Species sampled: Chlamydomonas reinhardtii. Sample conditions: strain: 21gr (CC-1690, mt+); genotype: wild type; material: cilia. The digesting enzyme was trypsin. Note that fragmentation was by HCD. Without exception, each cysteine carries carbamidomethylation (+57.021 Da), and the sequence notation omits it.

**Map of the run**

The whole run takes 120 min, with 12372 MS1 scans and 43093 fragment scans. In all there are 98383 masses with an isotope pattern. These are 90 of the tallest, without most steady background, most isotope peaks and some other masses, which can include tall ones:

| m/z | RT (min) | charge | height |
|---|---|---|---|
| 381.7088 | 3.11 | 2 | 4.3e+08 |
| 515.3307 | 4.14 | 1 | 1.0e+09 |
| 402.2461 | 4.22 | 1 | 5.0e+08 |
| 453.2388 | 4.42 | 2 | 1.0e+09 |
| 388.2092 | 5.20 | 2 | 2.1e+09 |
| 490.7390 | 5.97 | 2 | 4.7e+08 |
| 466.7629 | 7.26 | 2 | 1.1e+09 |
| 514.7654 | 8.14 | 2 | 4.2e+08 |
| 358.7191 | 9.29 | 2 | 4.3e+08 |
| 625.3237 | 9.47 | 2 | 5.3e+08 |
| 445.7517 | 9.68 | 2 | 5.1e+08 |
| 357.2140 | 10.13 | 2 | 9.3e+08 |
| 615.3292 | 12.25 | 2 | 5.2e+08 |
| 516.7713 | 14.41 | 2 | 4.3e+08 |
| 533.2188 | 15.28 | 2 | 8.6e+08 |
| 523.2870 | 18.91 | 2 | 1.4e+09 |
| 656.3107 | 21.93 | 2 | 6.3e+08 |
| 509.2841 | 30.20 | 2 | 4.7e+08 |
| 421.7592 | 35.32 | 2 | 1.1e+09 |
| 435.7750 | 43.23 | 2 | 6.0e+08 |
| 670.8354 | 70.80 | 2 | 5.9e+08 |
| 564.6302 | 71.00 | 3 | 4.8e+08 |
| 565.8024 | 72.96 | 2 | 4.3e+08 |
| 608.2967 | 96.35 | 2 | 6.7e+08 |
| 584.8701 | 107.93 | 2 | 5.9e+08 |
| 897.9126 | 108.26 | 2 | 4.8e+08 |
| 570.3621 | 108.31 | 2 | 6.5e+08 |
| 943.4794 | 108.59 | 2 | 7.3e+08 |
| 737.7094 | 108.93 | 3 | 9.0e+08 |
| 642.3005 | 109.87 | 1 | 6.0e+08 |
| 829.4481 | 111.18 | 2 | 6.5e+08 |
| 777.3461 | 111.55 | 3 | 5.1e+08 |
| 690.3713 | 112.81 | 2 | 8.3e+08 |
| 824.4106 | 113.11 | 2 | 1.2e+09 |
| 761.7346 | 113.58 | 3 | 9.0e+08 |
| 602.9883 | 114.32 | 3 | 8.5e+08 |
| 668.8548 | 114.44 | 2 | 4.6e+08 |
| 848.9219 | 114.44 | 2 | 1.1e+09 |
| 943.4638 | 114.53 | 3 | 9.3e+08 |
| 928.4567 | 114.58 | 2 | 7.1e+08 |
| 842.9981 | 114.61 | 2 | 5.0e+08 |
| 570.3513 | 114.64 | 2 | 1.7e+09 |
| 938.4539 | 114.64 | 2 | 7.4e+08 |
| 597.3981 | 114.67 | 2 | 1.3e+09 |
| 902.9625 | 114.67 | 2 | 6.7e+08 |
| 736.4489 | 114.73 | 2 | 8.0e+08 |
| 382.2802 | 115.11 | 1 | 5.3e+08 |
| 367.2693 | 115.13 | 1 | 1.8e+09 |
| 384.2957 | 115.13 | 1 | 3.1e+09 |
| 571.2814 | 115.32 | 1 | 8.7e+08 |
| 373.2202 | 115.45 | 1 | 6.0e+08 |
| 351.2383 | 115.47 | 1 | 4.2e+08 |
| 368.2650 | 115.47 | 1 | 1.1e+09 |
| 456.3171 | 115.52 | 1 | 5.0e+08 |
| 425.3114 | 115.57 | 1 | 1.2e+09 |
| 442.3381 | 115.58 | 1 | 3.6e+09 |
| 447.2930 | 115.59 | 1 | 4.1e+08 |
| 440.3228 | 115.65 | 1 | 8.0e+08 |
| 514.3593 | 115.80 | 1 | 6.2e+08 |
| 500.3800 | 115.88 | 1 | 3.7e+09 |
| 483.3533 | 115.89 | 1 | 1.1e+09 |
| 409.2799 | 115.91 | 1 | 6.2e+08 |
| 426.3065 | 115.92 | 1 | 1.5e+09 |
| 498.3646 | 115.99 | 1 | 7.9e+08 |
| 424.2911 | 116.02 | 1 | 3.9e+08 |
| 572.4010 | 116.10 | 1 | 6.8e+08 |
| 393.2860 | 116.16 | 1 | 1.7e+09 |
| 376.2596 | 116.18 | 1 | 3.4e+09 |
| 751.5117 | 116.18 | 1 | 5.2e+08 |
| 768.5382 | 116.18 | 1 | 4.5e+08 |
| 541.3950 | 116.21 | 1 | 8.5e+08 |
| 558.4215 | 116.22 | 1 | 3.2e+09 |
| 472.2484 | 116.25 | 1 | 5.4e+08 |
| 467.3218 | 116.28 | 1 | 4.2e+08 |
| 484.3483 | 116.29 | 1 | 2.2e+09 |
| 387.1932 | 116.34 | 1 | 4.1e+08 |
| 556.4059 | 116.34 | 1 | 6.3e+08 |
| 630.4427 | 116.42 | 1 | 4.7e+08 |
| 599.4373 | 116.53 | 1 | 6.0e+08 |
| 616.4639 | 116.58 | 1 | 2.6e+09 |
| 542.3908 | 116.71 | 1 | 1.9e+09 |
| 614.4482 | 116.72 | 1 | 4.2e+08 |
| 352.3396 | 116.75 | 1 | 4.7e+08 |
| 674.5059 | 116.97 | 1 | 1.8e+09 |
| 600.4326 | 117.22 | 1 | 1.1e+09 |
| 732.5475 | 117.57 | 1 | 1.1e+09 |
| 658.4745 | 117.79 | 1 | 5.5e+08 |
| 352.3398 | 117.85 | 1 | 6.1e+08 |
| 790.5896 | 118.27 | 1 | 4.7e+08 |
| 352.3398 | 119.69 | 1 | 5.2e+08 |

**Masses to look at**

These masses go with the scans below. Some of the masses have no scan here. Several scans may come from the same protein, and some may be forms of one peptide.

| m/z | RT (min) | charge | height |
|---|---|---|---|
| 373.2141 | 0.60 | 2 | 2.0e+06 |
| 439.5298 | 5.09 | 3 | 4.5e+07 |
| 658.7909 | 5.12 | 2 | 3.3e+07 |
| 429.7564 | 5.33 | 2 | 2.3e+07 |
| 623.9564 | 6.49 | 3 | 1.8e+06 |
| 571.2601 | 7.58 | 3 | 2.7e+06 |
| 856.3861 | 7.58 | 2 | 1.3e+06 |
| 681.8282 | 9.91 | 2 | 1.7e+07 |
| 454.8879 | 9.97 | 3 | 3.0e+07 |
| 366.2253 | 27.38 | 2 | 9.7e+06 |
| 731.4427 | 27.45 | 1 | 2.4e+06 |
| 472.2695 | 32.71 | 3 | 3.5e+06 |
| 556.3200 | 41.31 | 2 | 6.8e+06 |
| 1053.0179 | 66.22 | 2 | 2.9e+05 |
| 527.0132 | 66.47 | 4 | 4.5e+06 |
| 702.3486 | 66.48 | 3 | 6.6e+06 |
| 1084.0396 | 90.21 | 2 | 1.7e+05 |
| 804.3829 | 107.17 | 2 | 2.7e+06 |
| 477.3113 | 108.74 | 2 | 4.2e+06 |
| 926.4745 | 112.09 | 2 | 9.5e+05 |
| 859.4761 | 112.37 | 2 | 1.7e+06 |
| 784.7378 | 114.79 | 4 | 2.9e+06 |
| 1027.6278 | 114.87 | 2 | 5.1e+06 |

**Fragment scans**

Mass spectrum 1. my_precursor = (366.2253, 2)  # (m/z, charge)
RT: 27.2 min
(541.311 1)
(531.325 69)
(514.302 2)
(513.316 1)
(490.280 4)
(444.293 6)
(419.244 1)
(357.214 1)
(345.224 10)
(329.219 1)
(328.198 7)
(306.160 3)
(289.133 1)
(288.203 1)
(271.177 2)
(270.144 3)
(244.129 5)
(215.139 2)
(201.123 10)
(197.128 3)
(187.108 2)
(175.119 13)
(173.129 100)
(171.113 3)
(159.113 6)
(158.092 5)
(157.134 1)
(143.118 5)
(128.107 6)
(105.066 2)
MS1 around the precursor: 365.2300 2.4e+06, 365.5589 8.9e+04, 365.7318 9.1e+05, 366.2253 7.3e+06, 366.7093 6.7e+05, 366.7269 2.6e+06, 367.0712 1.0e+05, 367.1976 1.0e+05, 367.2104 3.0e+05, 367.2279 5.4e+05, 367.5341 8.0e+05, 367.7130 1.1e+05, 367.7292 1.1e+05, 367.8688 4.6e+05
Ranked matches:
- SISVGLR (high)
Source protein: PAS domain-containing protein (CHLRE_08g362100v5, A0A2K3DGM5)
Assignments:
- 175.12: y1
- 288.20: y2
- 345.22: y3
- 444.29: y4
- 531.33: y5
- 201.12: b2
- 158.09: y1-17
- 271.18: y2-17
- 328.20: y3-17
- 513.32: y5-18
- 514.30: y5-17
- 270.14: b3-18
- 173.13: a2
- 143.12: internal GL-28
- 159.11: internal SV-28
- 171.11: internal GL
- 187.11: internal SV
- 244.13: internal SVG
- 357.21: internal ISVG

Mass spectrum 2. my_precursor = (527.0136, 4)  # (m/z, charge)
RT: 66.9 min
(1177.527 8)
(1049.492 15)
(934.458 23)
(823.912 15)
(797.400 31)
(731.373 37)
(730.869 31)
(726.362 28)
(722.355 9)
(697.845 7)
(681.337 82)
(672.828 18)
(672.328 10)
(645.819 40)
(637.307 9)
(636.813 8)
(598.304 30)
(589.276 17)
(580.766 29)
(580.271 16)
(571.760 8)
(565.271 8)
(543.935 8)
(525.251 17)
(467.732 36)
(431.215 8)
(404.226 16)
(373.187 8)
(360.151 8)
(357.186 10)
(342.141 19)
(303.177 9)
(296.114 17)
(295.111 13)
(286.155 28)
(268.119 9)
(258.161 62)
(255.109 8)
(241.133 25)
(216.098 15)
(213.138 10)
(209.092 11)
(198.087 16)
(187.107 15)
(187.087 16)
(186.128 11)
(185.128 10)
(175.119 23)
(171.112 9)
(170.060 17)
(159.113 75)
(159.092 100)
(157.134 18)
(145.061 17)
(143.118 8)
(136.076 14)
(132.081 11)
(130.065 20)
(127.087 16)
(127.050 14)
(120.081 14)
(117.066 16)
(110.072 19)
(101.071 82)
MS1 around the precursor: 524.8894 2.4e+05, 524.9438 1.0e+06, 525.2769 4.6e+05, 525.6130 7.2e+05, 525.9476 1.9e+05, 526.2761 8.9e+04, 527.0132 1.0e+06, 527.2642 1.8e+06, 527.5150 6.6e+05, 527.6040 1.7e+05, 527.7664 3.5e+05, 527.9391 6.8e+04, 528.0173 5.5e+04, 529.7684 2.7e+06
Ranked matches:
- GSQSVWVALQDHAQGHTQR (high)
Source protein: PAS domain-containing protein (CHLRE_08g362100v5, A0A2K3DGM5)
Assignments:
- 175.12: y1
- 303.18: y2
- 404.23: y3
- 598.30: y5
- 726.36: y6
- 797.40: y7
- 934.46: y8
- 467.73: y8^2
- 1049.49: y9
- 525.25: y9^2
- 589.28: y10^2
- 645.82: y11^2
- 681.34: y12^2
- 730.87: y13^2
- 823.91: y14^2
- 145.06: b2
- 360.15: b4
- 286.16: y2-17
- 580.27: y10-18^2
- 580.77: y10-17^2
- 636.81: y11-18^2
- 637.31: y11-17^2
- 672.33: y12-18^2
- 672.83: y12-17^2
- 722.36: y13-17^2
- 127.05: b2-18
- 255.11: b3-18
- 342.14: b4-18
- 117.07: a2
- 143.12: internal VA-28
- 157.13: internal AL-28
- 159.11: internal SV-28
- 171.11: internal VA
- 185.13: internal AL
- 187.11: internal SV
- 198.09: internal SQ-18
- 216.10: internal SQ
- 373.19: internal SVW
- 101.07: imm. Q
- 110.07: imm. H
- 159.09: imm. W
- 731.37: y13^2 13C

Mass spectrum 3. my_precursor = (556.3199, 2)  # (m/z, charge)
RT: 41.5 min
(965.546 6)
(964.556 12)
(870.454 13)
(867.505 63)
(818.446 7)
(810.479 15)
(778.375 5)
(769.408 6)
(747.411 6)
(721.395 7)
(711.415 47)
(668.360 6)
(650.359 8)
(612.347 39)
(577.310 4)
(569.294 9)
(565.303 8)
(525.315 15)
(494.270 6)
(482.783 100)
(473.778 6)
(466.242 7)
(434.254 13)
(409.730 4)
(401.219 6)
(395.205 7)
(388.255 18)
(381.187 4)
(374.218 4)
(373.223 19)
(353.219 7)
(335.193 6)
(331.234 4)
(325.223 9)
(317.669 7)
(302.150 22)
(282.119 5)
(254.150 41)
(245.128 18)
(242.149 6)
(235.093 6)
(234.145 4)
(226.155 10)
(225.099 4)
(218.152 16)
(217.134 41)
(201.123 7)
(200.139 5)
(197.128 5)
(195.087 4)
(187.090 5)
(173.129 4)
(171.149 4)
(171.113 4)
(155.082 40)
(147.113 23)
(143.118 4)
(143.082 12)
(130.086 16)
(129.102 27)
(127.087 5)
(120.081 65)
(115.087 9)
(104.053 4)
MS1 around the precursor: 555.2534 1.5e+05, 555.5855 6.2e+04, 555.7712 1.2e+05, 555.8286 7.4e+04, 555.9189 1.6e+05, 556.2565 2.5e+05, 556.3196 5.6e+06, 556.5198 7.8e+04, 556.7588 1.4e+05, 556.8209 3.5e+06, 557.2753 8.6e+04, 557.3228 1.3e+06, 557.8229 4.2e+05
Ranked matches:
- FPGVVSHGLAK (high)
Source protein: PAS domain-containing protein (CHLRE_08g362100v5, A0A2K3DGM5)
Assignments:
- 147.11: y1
- 218.15: y2
- 331.23: y3
- 388.26: y4
- 525.32: y5
- 612.35: y6
- 711.42: y7
- 810.48: y8
- 867.51: y9
- 434.25: y9^2
- 964.56: y10
- 482.78: y10^2
- 245.13: b2
- 302.15: b3
- 401.22: b4
- 129.10: y1-18
- 130.09: y1-17
- 200.14: y2-18
- 201.12: y2-17
- 473.78: y10-18^2
- 217.13: a2
- 373.22: a4
- 127.09: internal PG-28
- 143.12: internal GL-28
- 155.08: internal PG
- 171.11: internal GL
- 195.09: internal HG
- 225.10: internal SH
- 242.15: internal GLA
- 254.15: internal PGV
- 282.12: internal SHG
- 353.22: internal PGVV
- 381.19: internal VSHG
- 395.21: internal SHGL
- 577.31: internal PGVVSH
- 120.08: imm. F

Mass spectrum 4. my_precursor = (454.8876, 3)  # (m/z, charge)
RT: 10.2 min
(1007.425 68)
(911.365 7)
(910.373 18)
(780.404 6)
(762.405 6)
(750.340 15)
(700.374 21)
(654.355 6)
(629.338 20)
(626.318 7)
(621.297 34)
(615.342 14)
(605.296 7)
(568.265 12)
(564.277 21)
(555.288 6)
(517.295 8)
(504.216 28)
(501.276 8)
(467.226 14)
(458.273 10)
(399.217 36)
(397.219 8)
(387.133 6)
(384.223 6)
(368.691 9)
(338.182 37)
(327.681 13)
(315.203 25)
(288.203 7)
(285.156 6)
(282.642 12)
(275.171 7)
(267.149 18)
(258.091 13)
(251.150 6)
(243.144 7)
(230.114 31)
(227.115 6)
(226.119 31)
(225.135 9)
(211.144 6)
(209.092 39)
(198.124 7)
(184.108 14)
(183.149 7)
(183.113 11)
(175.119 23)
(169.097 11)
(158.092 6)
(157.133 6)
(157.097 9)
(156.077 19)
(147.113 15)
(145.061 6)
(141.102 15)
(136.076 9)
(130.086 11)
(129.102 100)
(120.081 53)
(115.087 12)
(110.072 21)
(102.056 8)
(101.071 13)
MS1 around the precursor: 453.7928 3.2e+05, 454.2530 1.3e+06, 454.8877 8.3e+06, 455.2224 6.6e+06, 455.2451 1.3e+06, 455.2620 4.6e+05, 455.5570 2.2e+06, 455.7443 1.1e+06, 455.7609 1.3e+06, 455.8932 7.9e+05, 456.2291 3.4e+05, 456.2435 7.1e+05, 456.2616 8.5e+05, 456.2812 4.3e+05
Ranked matches:
- LNKPCEGPEYR (high)
Source protein: PAS domain-containing protein (CHLRE_08g362100v5, A0A2K3DGM5)
Assignments:
- 175.12: y1
- 338.18: y2
- 467.23: y3
- 564.28: y4
- 282.64: y4^2
- 621.30: y5
- 750.34: y6
- 910.37: y7
- 1007.43: y8
- 504.22: y8^2
- 568.27: y9^2
- 158.09: y1-17
- 387.13: internal PCE
- 102.06: imm. E
- 136.08: imm. Y

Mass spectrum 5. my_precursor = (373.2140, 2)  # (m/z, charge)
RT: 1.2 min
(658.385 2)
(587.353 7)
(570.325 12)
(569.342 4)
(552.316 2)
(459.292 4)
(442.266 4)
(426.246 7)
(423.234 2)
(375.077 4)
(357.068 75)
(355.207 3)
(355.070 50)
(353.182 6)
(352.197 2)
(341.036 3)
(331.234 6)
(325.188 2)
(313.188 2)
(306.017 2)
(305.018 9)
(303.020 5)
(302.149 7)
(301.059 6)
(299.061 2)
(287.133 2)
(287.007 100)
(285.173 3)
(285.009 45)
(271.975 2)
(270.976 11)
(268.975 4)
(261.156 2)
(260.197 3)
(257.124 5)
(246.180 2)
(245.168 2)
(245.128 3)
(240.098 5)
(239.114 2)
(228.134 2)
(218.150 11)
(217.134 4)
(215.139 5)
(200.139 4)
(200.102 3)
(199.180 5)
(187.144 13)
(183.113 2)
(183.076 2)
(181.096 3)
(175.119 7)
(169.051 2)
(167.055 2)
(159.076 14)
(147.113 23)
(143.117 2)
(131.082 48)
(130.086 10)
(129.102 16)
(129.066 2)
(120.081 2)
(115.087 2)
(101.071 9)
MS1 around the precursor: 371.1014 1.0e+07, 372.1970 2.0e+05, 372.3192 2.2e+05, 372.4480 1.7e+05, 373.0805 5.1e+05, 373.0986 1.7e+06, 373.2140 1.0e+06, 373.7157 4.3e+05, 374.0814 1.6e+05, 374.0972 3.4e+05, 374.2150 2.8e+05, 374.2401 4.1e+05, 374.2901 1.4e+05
Ranked matches:
- SAQQLAK (high)
Source protein: PAS domain-containing protein (CHLRE_08g362100v5, A0A2K3DGM5)
Assignments:
- 147.11: y1
- 218.15: y2
- 331.23: y3
- 459.29: y4
- 587.35: y5
- 658.39: y6
- 159.08: b2
- 287.13: b3
- 129.10: y1-18
- 130.09: y1-17
- 200.14: y2-18
- 442.27: y4-17
- 570.33: y5-17
- 131.08: a2
- 313.19: internal QLA
- 101.07: imm. Q

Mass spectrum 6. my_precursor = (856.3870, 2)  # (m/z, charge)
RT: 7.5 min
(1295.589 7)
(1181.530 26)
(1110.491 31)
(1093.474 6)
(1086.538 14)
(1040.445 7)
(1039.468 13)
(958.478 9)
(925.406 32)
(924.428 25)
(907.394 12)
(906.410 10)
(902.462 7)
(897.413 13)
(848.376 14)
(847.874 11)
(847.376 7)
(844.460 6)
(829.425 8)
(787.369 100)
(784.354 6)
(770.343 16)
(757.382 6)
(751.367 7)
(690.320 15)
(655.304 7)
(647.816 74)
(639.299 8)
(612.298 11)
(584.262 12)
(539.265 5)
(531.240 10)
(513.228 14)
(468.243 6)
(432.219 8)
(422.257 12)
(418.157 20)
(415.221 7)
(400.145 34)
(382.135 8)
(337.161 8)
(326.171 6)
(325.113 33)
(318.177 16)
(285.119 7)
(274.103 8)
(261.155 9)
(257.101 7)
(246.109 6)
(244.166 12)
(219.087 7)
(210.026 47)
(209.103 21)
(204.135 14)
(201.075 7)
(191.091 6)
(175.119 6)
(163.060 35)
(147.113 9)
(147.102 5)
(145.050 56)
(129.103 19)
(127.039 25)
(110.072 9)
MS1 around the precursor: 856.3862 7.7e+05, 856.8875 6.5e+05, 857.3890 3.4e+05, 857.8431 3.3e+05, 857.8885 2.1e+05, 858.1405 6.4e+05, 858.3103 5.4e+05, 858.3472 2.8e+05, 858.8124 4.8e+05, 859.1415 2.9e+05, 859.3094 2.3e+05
Ranked matches:
- SGTGDLAADHPGSNNGGGK (high)
Source protein: PAS domain-containing protein (CHLRE_08g362100v5, A0A2K3DGM5)
Assignments:
- 147.11: y1
- 204.14: y2
- 261.16: y3
- 318.18: y4
- 432.22: y5
- 690.32: y8
- 787.37: y9
- 924.43: y10
- 1039.47: y11
- 1110.49: y12
- 1181.53: y13
- 647.82: y14^2
- 784.35: y17^2
- 246.11: b3
- 418.16: b5
- 531.24: b6
- 925.41: b10
- 129.10: y1-18
- 906.41: y10-18
- 1093.47: y12-17
- 639.30: y14-17^2
- 285.12: b4-18
- 400.15: b5-18
- 513.23: b6-18
- 584.26: b7-18
- 655.30: b8-18
- 770.34: b9-18
- 907.39: b10-18
- 847.38: precursor-18^2
- 847.87: precursor-17^2
- 274.10: internal TGD
- 110.07: imm. H
- 848.38: precursor-17^2 13C

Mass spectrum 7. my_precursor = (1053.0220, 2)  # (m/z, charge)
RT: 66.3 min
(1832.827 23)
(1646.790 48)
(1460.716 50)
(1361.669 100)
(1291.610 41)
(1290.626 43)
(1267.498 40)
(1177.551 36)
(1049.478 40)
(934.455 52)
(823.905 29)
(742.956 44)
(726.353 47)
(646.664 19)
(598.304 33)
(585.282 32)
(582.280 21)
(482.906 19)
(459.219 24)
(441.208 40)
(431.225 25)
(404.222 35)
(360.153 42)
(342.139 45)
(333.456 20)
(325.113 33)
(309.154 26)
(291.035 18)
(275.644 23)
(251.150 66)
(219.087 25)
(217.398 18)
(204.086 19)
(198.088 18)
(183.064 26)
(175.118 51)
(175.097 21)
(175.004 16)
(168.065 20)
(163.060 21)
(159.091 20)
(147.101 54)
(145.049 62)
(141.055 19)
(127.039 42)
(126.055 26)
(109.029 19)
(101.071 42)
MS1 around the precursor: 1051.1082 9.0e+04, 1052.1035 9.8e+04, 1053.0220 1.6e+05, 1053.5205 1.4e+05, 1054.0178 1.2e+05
Same neutral mass as scan 2, in a different charge state. The peaks in common include scan 2's b4, y1, y3, y5, y6, y8, y9 and y14^2.
Ranked matches:
- GSQSVWVALQDHAQGHTQR (high)
Source protein: PAS domain-containing protein (CHLRE_08g362100v5, A0A2K3DGM5)
Assignments:
- 175.12: y1
- 404.22: y3
- 598.30: y5
- 726.35: y6
- 934.46: y8
- 1049.48: y9
- 1177.55: y10
- 1290.63: y11
- 1361.67: y12
- 1460.72: y13
- 1646.79: y14
- 823.91: y14^2
- 360.15: b4
- 459.22: b5
- 342.14: b4-18
- 441.21: b5-18
- 1291.61: b12-17
- 431.23: a5
- 101.07: imm. Q
- 159.09: imm. W

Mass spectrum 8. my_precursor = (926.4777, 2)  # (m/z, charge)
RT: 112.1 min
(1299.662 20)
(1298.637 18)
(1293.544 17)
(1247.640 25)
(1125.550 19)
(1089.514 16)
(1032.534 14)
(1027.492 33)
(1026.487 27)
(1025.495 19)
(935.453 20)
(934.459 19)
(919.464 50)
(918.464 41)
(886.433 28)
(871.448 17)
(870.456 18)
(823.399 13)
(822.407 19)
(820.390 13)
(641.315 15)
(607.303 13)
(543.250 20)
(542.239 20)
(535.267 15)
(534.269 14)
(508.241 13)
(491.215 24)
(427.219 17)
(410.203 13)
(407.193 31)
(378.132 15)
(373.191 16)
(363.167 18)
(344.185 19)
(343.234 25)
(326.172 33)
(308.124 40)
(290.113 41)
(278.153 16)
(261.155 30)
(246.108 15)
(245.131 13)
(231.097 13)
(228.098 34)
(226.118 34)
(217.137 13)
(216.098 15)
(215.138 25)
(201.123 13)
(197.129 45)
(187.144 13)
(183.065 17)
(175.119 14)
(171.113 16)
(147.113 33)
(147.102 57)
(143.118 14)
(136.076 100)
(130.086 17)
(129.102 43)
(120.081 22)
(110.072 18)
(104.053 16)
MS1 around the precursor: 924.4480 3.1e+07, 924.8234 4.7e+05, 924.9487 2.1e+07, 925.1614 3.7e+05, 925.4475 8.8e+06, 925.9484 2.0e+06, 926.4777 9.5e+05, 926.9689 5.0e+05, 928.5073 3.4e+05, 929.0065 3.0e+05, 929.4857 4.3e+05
Ranked matches:
- ITEM[Oxidation]LSQLPTEVDVMK selected as M+2 (low)
Source protein: PAS domain-containing protein (CHLRE_08g362100v5, A0A2K3DGM5), if the peptide is right
Assignments:
- 147.11: y1
- 278.15: y2
- 918.46: y8
- 215.14: b2
- 344.19: b3
- 491.22: b4
- 129.10: y1-18
- 130.09: y1-17
- 197.13: b2-18
- 326.17: b3-18
- 427.22: b4-64
- 187.14: a2
- 104.05: imm. M
- 919.46: y8 13C

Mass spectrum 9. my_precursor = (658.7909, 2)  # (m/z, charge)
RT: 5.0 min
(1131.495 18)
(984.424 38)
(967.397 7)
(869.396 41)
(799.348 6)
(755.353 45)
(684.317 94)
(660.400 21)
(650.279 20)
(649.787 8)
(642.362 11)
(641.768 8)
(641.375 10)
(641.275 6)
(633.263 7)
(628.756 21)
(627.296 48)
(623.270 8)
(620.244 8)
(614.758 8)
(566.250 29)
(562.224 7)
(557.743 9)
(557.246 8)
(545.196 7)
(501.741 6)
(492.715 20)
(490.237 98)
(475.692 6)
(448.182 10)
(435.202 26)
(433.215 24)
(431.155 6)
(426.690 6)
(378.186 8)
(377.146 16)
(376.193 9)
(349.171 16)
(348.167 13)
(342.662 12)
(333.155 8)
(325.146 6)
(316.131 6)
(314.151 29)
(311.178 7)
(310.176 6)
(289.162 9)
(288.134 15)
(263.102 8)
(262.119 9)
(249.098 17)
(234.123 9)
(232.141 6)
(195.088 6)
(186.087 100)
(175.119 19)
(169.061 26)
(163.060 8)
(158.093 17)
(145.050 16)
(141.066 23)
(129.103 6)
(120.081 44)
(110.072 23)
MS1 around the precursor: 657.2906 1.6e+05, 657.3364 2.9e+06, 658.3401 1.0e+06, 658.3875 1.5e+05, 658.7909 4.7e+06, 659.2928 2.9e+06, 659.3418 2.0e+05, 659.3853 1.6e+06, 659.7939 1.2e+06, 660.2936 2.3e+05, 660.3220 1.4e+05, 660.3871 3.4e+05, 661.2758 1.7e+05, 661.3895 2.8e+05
Ranked matches:
- ANFDNAGHGGSGGR (high)
Source protein: PAS domain-containing protein (CHLRE_08g362100v5, A0A2K3DGM5)
Assignments:
- 175.12: y1
- 232.14: y2
- 289.16: y3
- 376.19: y4
- 433.22: y5
- 490.24: y6
- 627.30: y7
- 314.15: y7^2
- 684.32: y8
- 342.66: y8^2
- 755.35: y9
- 869.40: y10
- 435.20: y10^2
- 984.42: y11
- 492.72: y11^2
- 1131.50: y12
- 566.25: y12^2
- 623.27: y13^2
- 186.09: b2
- 333.16: b3
- 448.18: b4
- 562.22: b5
- 633.26: b6
- 426.69: y10-17^2
- 967.40: y11-17
- 557.25: y12-18^2
- 614.76: y13-17^2
- 169.06: b2-17
- 316.13: b3-17
- 431.16: b4-17
- 545.20: b5-17
- 158.09: a2
- 649.79: precursor-18^2
- 650.28: precursor-17^2
- 195.09: internal GH
- 234.12: internal NF-28
- 262.12: internal NF
- 263.10: internal FD
- 377.15: internal NFD
- 110.07: imm. H
- 120.08: imm. F
- 557.74: y12-18^2 13C

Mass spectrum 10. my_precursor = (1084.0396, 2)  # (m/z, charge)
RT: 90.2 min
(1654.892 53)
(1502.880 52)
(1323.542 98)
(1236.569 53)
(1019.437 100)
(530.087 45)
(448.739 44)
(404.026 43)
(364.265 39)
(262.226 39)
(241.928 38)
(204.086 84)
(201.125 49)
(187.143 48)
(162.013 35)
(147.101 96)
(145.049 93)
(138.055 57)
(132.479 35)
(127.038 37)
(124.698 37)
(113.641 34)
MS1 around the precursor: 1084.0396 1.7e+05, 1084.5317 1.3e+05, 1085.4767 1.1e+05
Ranked matches: no peptide assigned

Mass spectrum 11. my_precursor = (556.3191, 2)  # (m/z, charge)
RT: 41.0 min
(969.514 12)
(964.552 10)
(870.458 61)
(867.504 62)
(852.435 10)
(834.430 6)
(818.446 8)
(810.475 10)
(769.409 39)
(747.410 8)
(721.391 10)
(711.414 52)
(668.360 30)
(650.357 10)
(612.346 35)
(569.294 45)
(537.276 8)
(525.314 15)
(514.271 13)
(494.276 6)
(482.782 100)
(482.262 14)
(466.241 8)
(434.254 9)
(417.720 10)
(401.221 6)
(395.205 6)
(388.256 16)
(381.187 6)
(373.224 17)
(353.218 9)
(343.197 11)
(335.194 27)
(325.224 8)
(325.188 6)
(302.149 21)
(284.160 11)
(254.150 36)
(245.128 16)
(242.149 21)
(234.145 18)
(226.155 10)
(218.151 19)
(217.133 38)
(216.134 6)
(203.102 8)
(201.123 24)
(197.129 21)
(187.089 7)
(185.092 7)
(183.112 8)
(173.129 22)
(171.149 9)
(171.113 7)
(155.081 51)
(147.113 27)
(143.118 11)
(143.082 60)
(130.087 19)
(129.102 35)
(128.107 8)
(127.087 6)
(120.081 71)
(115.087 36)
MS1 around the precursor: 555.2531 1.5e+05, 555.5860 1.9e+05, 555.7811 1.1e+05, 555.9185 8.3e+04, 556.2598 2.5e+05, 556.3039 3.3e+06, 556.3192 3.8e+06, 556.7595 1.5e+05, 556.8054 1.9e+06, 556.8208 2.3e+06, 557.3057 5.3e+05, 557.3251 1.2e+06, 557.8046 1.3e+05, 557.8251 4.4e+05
Same precursor as scan 3. Shared peaks include scan 3's y5, y6, y7, y8, y9, y9^2, y10 and y10^2.
Ranked matches:
- FPGVVSHGLAK (high)
Source protein: PAS domain-containing protein (CHLRE_08g362100v5, A0A2K3DGM5)
Assignments:
- 147.11: y1
- 218.15: y2
- 388.26: y4
- 525.31: y5
- 612.35: y6
- 711.41: y7
- 810.48: y8
- 867.50: y9
- 434.25: y9^2
- 964.55: y10
- 482.78: y10^2
- 245.13: b2
- 302.15: b3
- 401.22: b4
- 129.10: y1-18
- 130.09: y1-17
- 201.12: y2-17
- 217.13: a2
- 373.22: a4
- 127.09: internal PG-28
- 143.12: internal GL-28
- 155.08: internal PG
- 171.11: internal GL
- 242.15: internal GLA
- 254.15: internal PGV
- 343.20: internal GVVS
- 353.22: internal PGVV
- 381.19: internal VSHG
- 395.21: internal SHGL
- 120.08: imm. F

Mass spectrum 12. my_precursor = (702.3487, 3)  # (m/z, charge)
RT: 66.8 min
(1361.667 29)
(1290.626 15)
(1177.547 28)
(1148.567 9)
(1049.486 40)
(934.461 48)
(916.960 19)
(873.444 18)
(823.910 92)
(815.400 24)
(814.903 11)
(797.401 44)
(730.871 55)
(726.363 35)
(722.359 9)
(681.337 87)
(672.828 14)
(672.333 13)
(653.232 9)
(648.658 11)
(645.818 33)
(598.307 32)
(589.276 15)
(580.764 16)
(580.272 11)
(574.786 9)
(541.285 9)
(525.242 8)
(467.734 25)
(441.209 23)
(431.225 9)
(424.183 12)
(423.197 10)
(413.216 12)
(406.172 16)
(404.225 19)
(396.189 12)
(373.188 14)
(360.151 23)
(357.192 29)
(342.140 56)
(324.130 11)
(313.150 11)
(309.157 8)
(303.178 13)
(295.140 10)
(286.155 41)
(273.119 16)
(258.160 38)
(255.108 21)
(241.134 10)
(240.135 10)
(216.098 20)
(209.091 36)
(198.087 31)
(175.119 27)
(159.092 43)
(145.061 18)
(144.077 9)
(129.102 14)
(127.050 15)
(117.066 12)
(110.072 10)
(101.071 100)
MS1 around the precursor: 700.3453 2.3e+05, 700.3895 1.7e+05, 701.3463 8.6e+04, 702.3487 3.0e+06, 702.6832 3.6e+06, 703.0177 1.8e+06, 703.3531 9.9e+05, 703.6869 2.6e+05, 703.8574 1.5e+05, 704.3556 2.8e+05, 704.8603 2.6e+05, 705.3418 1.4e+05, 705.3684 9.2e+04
The same neutral mass as scan 2, in a different charge state and at about the same time. Recurring here: that scan's y8^2, y9, y9^2, y10^2, y11^2, y12^2, y13^2 and y14^2.
Ranked matches:
- GSQSVWVALQDHAQGHTQR (high)
Source protein: PAS domain-containing protein (CHLRE_08g362100v5, A0A2K3DGM5)
Assignments:
- 175.12: y1
- 303.18: y2
- 404.23: y3
- 541.29: y4
- 598.31: y5
- 726.36: y6
- 797.40: y7
- 934.46: y8
- 467.73: y8^2
- 1049.49: y9
- 525.24: y9^2
- 1177.55: y10
- 589.28: y10^2
- 1290.63: y11
- 645.82: y11^2
- 1361.67: y12
- 681.34: y12^2
- 730.87: y13^2
- 823.91: y14^2
- 873.44: y15^2
- 916.96: y16^2
- 145.06: b2
- 273.12: b3
- 360.15: b4
- 815.40: b8
- 286.16: y2-17
- 580.27: y10-18^2
- 580.76: y10-17^2
- 672.33: y12-18^2
- 672.83: y12-17^2
- 722.36: y13-17^2
- 814.90: y14-18^2
- 127.05: b2-18
- 255.11: b3-18
- 342.14: b4-18
- 441.21: b5-18
- 117.07: a2
- 198.09: internal SQ-18
- 216.10: internal SQ
- 324.13: internal DHA
- 357.19: internal WVA
- 373.19: internal SVW
- 101.07: imm. Q
- 110.07: imm. H
- 159.09: imm. W

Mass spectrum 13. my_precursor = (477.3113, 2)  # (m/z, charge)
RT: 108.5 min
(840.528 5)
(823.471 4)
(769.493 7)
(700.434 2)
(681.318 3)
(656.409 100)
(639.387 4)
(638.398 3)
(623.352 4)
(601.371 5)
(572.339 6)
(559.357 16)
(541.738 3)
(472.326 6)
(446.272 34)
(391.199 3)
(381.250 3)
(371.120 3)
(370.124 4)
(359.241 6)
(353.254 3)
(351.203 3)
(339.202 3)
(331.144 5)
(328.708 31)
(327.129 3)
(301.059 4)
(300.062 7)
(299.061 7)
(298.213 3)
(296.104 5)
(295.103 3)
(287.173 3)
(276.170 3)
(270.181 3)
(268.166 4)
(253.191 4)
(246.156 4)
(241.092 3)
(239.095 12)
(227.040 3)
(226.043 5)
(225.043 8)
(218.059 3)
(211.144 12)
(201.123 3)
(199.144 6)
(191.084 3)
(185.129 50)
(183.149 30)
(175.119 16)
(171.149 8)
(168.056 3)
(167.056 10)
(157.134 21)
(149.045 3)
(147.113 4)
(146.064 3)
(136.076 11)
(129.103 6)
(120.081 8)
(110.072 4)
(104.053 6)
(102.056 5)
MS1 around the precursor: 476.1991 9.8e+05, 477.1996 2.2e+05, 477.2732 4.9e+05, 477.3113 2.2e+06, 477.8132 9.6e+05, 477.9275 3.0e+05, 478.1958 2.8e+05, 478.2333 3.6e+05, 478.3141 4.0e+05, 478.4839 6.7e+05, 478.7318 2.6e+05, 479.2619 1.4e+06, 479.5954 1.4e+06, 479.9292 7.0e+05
Ranked matches:
- LAIPIGLTR (high)
Source protein: PAS domain-containing protein (CHLRE_08g362100v5, A0A2K3DGM5)
Assignments:
- 175.12: y1
- 276.17: y2
- 446.27: y4
- 559.36: y5
- 656.41: y6
- 328.71: y6^2
- 769.49: y7
- 840.53: y8
- 185.13: b2
- 298.21: b3
- 638.40: y6-18
- 639.39: y6-17
- 157.13: a2
- 183.15: internal IP-28
- 211.14: internal IP
- 268.17: internal PIG
- 381.25: internal IPIG

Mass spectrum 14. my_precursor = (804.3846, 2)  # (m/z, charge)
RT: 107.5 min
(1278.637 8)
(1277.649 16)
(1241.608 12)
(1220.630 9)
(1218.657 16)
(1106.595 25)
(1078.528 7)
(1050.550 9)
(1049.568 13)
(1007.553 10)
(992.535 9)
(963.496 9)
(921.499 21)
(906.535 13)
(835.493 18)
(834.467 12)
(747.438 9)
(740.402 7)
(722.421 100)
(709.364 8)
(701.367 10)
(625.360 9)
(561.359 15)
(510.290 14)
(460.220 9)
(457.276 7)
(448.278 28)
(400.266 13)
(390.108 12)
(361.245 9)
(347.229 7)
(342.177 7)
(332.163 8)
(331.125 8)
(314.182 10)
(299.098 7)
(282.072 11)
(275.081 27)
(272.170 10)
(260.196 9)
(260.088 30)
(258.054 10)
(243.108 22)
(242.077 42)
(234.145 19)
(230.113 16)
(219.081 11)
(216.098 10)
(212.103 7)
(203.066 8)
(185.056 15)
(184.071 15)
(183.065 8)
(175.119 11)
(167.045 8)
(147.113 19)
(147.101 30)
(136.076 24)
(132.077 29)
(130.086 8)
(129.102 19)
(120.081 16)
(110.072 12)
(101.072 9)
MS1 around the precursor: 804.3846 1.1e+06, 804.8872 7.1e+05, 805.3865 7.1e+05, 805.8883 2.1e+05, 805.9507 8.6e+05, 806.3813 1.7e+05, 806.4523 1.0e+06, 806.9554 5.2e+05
Ranked matches:
- DSGAGNGGASSWLSTLK (high)
Source protein: PAS domain-containing protein (CHLRE_08g362100v5, A0A2K3DGM5)
Assignments:
- 147.11: y1
- 260.20: y2
- 361.25: y3
- 448.28: y4
- 561.36: y5
- 747.44: y6
- 834.47: y7
- 921.50: y8
- 992.54: y9
- 1049.57: y10
- 1106.60: y11
- 1220.63: y12
- 1277.65: y13
- 203.07: b2
- 260.09: b3
- 331.13: b4
- 129.10: y1-18
- 130.09: y1-17
- 185.06: b2-18
- 242.08: b3-18
- 216.10: internal SGA
- 243.11: internal AGN

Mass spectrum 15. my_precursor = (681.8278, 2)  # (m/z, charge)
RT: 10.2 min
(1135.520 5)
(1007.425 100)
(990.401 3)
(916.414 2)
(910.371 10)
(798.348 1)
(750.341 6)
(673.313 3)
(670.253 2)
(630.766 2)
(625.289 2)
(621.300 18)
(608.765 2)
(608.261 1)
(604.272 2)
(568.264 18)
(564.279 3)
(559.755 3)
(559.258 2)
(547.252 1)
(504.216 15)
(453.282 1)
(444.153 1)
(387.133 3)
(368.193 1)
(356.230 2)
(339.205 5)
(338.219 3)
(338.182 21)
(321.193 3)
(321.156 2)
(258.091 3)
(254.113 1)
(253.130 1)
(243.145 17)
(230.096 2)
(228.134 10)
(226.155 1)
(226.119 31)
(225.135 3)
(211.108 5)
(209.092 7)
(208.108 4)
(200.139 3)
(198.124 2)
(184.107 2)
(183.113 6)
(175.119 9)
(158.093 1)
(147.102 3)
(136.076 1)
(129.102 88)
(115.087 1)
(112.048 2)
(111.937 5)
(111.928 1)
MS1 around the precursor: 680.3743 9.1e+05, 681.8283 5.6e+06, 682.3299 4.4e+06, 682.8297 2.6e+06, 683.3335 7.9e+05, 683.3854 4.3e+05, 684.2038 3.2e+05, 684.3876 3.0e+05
The same neutral mass as scan 4, at another charge and at about the same time. Shared peaks include scan 4's y2, y4, y5, y6, y7, y8, y8^2 and y9^2.
Ranked matches:
- LNKPCEGPEYR (high)
Source protein: PAS domain-containing protein (CHLRE_08g362100v5, A0A2K3DGM5)
Assignments:
- 175.12: y1
- 338.18: y2
- 564.28: y4
- 621.30: y5
- 750.34: y6
- 910.37: y7
- 1007.43: y8
- 504.22: y8^2
- 1135.52: y9
- 568.26: y9^2
- 625.29: y10^2
- 228.13: b2
- 356.23: b3
- 453.28: b4
- 158.09: y1-17
- 321.16: y2-17
- 547.25: y4-17
- 604.27: y5-17
- 990.40: y8-17
- 559.26: y9-18^2
- 559.76: y9-17^2
- 211.11: b2-17
- 338.22: b3-18
- 339.21: b3-17
- 200.14: a2
- 673.31: precursor-17^2
- 226.16: internal KP
- 230.10: internal PC-28
- 243.15: internal NK
- 258.09: internal PC
- 387.13: internal PCE
- 444.15: internal PCEG
- 670.25: internal PCEGPE
- 136.08: imm. Y

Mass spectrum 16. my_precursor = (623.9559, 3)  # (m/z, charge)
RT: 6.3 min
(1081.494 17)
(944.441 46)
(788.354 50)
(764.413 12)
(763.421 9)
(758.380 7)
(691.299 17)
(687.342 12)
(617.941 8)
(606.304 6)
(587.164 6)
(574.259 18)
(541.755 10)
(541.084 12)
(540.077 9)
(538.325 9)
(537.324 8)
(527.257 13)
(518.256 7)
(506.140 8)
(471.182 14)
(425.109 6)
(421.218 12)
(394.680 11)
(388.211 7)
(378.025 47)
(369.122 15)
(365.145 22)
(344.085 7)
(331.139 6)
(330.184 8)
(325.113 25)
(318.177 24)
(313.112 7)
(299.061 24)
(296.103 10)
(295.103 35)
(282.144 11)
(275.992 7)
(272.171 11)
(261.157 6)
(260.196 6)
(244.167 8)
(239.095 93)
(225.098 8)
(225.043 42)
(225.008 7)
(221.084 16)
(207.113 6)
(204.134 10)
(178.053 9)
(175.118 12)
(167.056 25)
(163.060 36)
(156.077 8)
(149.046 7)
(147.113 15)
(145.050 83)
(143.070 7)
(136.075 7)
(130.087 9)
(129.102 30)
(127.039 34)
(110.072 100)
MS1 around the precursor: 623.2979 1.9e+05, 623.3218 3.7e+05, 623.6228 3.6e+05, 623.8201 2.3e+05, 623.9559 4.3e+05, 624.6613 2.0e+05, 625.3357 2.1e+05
Ranked matches:
- RSGTGDLAADHPGSNN[Deamidated]GGGK selected as M+1 (fairly high)
- RSGTGDLAADHPGSN[Deamidated]NGGGK selected as M+1 (very low)
Source protein: PAS domain-containing protein (CHLRE_08g362100v5, A0A2K3DGM5)
Assignments (first sequence):
- 147.11: y1
- 204.13: y2
- 261.16: y3
- 318.18: y4
- 691.30: y8
- 788.35: y9
- 394.68: y9^2
- 574.26: b6
- 687.34: b7
- 758.38: b8
- 944.44: b10
- 1081.49: b11
- 129.10: y1-18
- 130.09: y1-17
- 617.94: precursor-17^3
- 471.18: internal PGSNN[Deamidated]
- 110.07: imm. H

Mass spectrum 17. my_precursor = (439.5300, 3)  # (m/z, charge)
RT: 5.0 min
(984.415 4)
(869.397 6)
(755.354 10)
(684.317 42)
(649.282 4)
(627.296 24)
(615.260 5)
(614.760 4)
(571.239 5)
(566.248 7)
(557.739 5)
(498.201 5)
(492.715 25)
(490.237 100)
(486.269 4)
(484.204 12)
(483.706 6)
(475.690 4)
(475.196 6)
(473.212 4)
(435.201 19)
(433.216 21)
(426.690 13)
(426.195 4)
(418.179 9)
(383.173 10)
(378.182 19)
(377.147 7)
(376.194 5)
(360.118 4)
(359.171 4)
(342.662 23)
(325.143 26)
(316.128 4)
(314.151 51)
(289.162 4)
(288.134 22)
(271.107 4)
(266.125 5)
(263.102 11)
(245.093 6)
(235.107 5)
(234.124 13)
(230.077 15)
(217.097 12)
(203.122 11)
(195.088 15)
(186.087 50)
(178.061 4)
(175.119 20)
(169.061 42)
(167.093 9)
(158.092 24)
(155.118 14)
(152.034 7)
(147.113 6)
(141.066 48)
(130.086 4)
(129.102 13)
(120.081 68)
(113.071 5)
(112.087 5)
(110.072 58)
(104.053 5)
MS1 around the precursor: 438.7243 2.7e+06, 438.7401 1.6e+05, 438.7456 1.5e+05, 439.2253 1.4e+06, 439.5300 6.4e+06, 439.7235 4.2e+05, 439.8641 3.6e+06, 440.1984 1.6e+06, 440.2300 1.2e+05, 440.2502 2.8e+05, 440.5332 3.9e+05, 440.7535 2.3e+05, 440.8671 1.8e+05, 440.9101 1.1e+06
The same neutral mass as scan 9, at another charge and at about the same time. Shared peaks include that scan's y8, y8^2, y9, y10, y10^2, y11, y11^2 and y12^2.
Ranked matches:
- ANFDNAGHGGSGGR (high)
Source protein: PAS domain-containing protein (CHLRE_08g362100v5, A0A2K3DGM5)
Assignments:
- 175.12: y1
- 289.16: y3
- 376.19: y4
- 433.22: y5
- 490.24: y6
- 627.30: y7
- 314.15: y7^2
- 684.32: y8
- 342.66: y8^2
- 755.35: y9
- 378.18: y9^2
- 869.40: y10
- 435.20: y10^2
- 984.42: y11
- 492.72: y11^2
- 566.25: y12^2
- 186.09: b2
- 359.17: y4-17
- 473.21: y6-17
- 426.20: y10-18^2
- 426.69: y10-17^2
- 483.71: y11-18^2
- 484.20: y11-17^2
- 557.74: y12-17^2
- 614.76: y13-17^2
- 169.06: b2-17
- 316.13: b3-17
- 158.09: a2
- 167.09: internal GH-28
- 195.09: internal GH
- 230.08: internal DN
- 235.11: internal FD-28
- 263.10: internal FD
- 266.13: internal AGH
- 377.15: internal NFD
- 110.07: imm. H
- 112.09: imm. R-17
- 120.08: imm. F
- 615.26: y13-17^2 13C

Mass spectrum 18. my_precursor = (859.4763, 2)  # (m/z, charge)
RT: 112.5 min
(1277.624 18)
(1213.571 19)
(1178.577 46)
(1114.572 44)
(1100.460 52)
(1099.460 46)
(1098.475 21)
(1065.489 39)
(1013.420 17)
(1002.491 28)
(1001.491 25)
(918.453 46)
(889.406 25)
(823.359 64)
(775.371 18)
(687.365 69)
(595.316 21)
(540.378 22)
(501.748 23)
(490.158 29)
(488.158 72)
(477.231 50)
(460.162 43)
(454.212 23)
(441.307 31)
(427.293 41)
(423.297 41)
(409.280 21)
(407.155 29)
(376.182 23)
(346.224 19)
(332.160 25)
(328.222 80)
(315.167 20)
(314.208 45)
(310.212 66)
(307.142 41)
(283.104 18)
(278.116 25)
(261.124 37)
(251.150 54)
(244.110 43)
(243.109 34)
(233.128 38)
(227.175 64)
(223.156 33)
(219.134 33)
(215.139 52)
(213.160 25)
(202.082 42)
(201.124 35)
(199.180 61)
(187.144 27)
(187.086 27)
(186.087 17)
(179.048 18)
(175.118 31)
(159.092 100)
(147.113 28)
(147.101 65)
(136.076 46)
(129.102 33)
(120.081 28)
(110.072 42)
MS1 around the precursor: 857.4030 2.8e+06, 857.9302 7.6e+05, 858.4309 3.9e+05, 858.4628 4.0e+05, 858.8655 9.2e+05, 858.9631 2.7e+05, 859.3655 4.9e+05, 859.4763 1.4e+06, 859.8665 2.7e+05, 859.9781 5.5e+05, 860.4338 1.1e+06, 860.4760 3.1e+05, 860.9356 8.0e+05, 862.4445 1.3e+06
Ranked matches:
- LITLVIM[Oxidation]GSSPITNDK (high)
Source protein: PAS domain-containing protein (CHLRE_08g362100v5, A0A2K3DGM5)
Assignments:
- 147.11: y1
- 376.18: y3
- 477.23: y4
- 687.37: y6
- 918.45: y9
- 1065.49: y10
- 1178.58: y11
- 227.18: b2
- 328.22: b3
- 441.31: b4
- 540.38: b5
- 129.10: y1-18
- 1001.49: y10-64
- 1114.57: y11-64
- 310.21: b3-18
- 423.30: b4-18
- 199.18: a2
- 314.21: internal TLV
- 427.29: internal ITLV
- 1002.49: y10-64 13C

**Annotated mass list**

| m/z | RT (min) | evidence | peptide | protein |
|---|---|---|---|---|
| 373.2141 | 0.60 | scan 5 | SAQQLAK | PAS domain-containing protein (A0A2K3DGM5) |
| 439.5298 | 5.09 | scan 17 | ANFDNAGHGGSGGR | PAS domain-containing protein (A0A2K3DGM5) |
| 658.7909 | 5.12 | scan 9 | ANFDNAGHGGSGGR | PAS domain-containing protein (A0A2K3DGM5) |
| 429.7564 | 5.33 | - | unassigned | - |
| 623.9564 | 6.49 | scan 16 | RSGTGDLAADHPGSNN[Deamidated]GGGK selected as M+1 | PAS domain-containing protein (A0A2K3DGM5) |
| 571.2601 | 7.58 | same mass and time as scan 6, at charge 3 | SGTGDLAADHPGSNNGGGK | PAS domain-containing protein (A0A2K3DGM5) |
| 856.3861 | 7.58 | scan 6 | SGTGDLAADHPGSNNGGGK | PAS domain-containing protein (A0A2K3DGM5) |
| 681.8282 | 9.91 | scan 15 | LNKPCEGPEYR | PAS domain-containing protein (A0A2K3DGM5) |
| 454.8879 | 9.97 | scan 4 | LNKPCEGPEYR | PAS domain-containing protein (A0A2K3DGM5) |
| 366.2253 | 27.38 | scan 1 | SISVGLR | PAS domain-containing protein (A0A2K3DGM5) |
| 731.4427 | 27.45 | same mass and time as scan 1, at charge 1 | SISVGLR | PAS domain-containing protein (A0A2K3DGM5) |
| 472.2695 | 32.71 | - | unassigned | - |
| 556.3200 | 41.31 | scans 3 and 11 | FPGVVSHGLAK | PAS domain-containing protein (A0A2K3DGM5) |
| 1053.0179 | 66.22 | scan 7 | GSQSVWVALQDHAQGHTQR | PAS domain-containing protein (A0A2K3DGM5) |
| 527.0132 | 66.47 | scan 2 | GSQSVWVALQDHAQGHTQR | PAS domain-containing protein (A0A2K3DGM5) |
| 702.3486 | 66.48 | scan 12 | GSQSVWVALQDHAQGHTQR | PAS domain-containing protein (A0A2K3DGM5) |
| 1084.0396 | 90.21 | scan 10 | unassigned | - |
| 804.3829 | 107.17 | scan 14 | DSGAGNGGASSWLSTLK | PAS domain-containing protein (A0A2K3DGM5) |
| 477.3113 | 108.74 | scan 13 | LAIPIGLTR | PAS domain-containing protein (A0A2K3DGM5) |
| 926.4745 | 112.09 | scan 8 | ITEM[Oxidation]LSQLPTEVDVMK selected as M+2 (uncertain) | PAS domain-containing protein (A0A2K3DGM5), if the peptide is right |
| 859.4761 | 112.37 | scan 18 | LITLVIM[Oxidation]GSSPITNDK | PAS domain-containing protein (A0A2K3DGM5) |
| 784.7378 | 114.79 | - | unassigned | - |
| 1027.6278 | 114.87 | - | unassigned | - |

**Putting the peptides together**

- Scans 1, 2, 3, 4, 5, 6, 7, 9, 11, 12, 13, 14, 15, 16, 17 and 18: 11 peptides of PAS domain-containing protein (CHLRE_08g362100v5, A0A2K3DGM5). These scans cover residues 2163-2188, 2231-2239, 2300-2333, 2372-2388, 2489-2495, 2518-2528, 2546-2556 and 2740-2755 of its 2848 residues. Scan 8 may belong here too.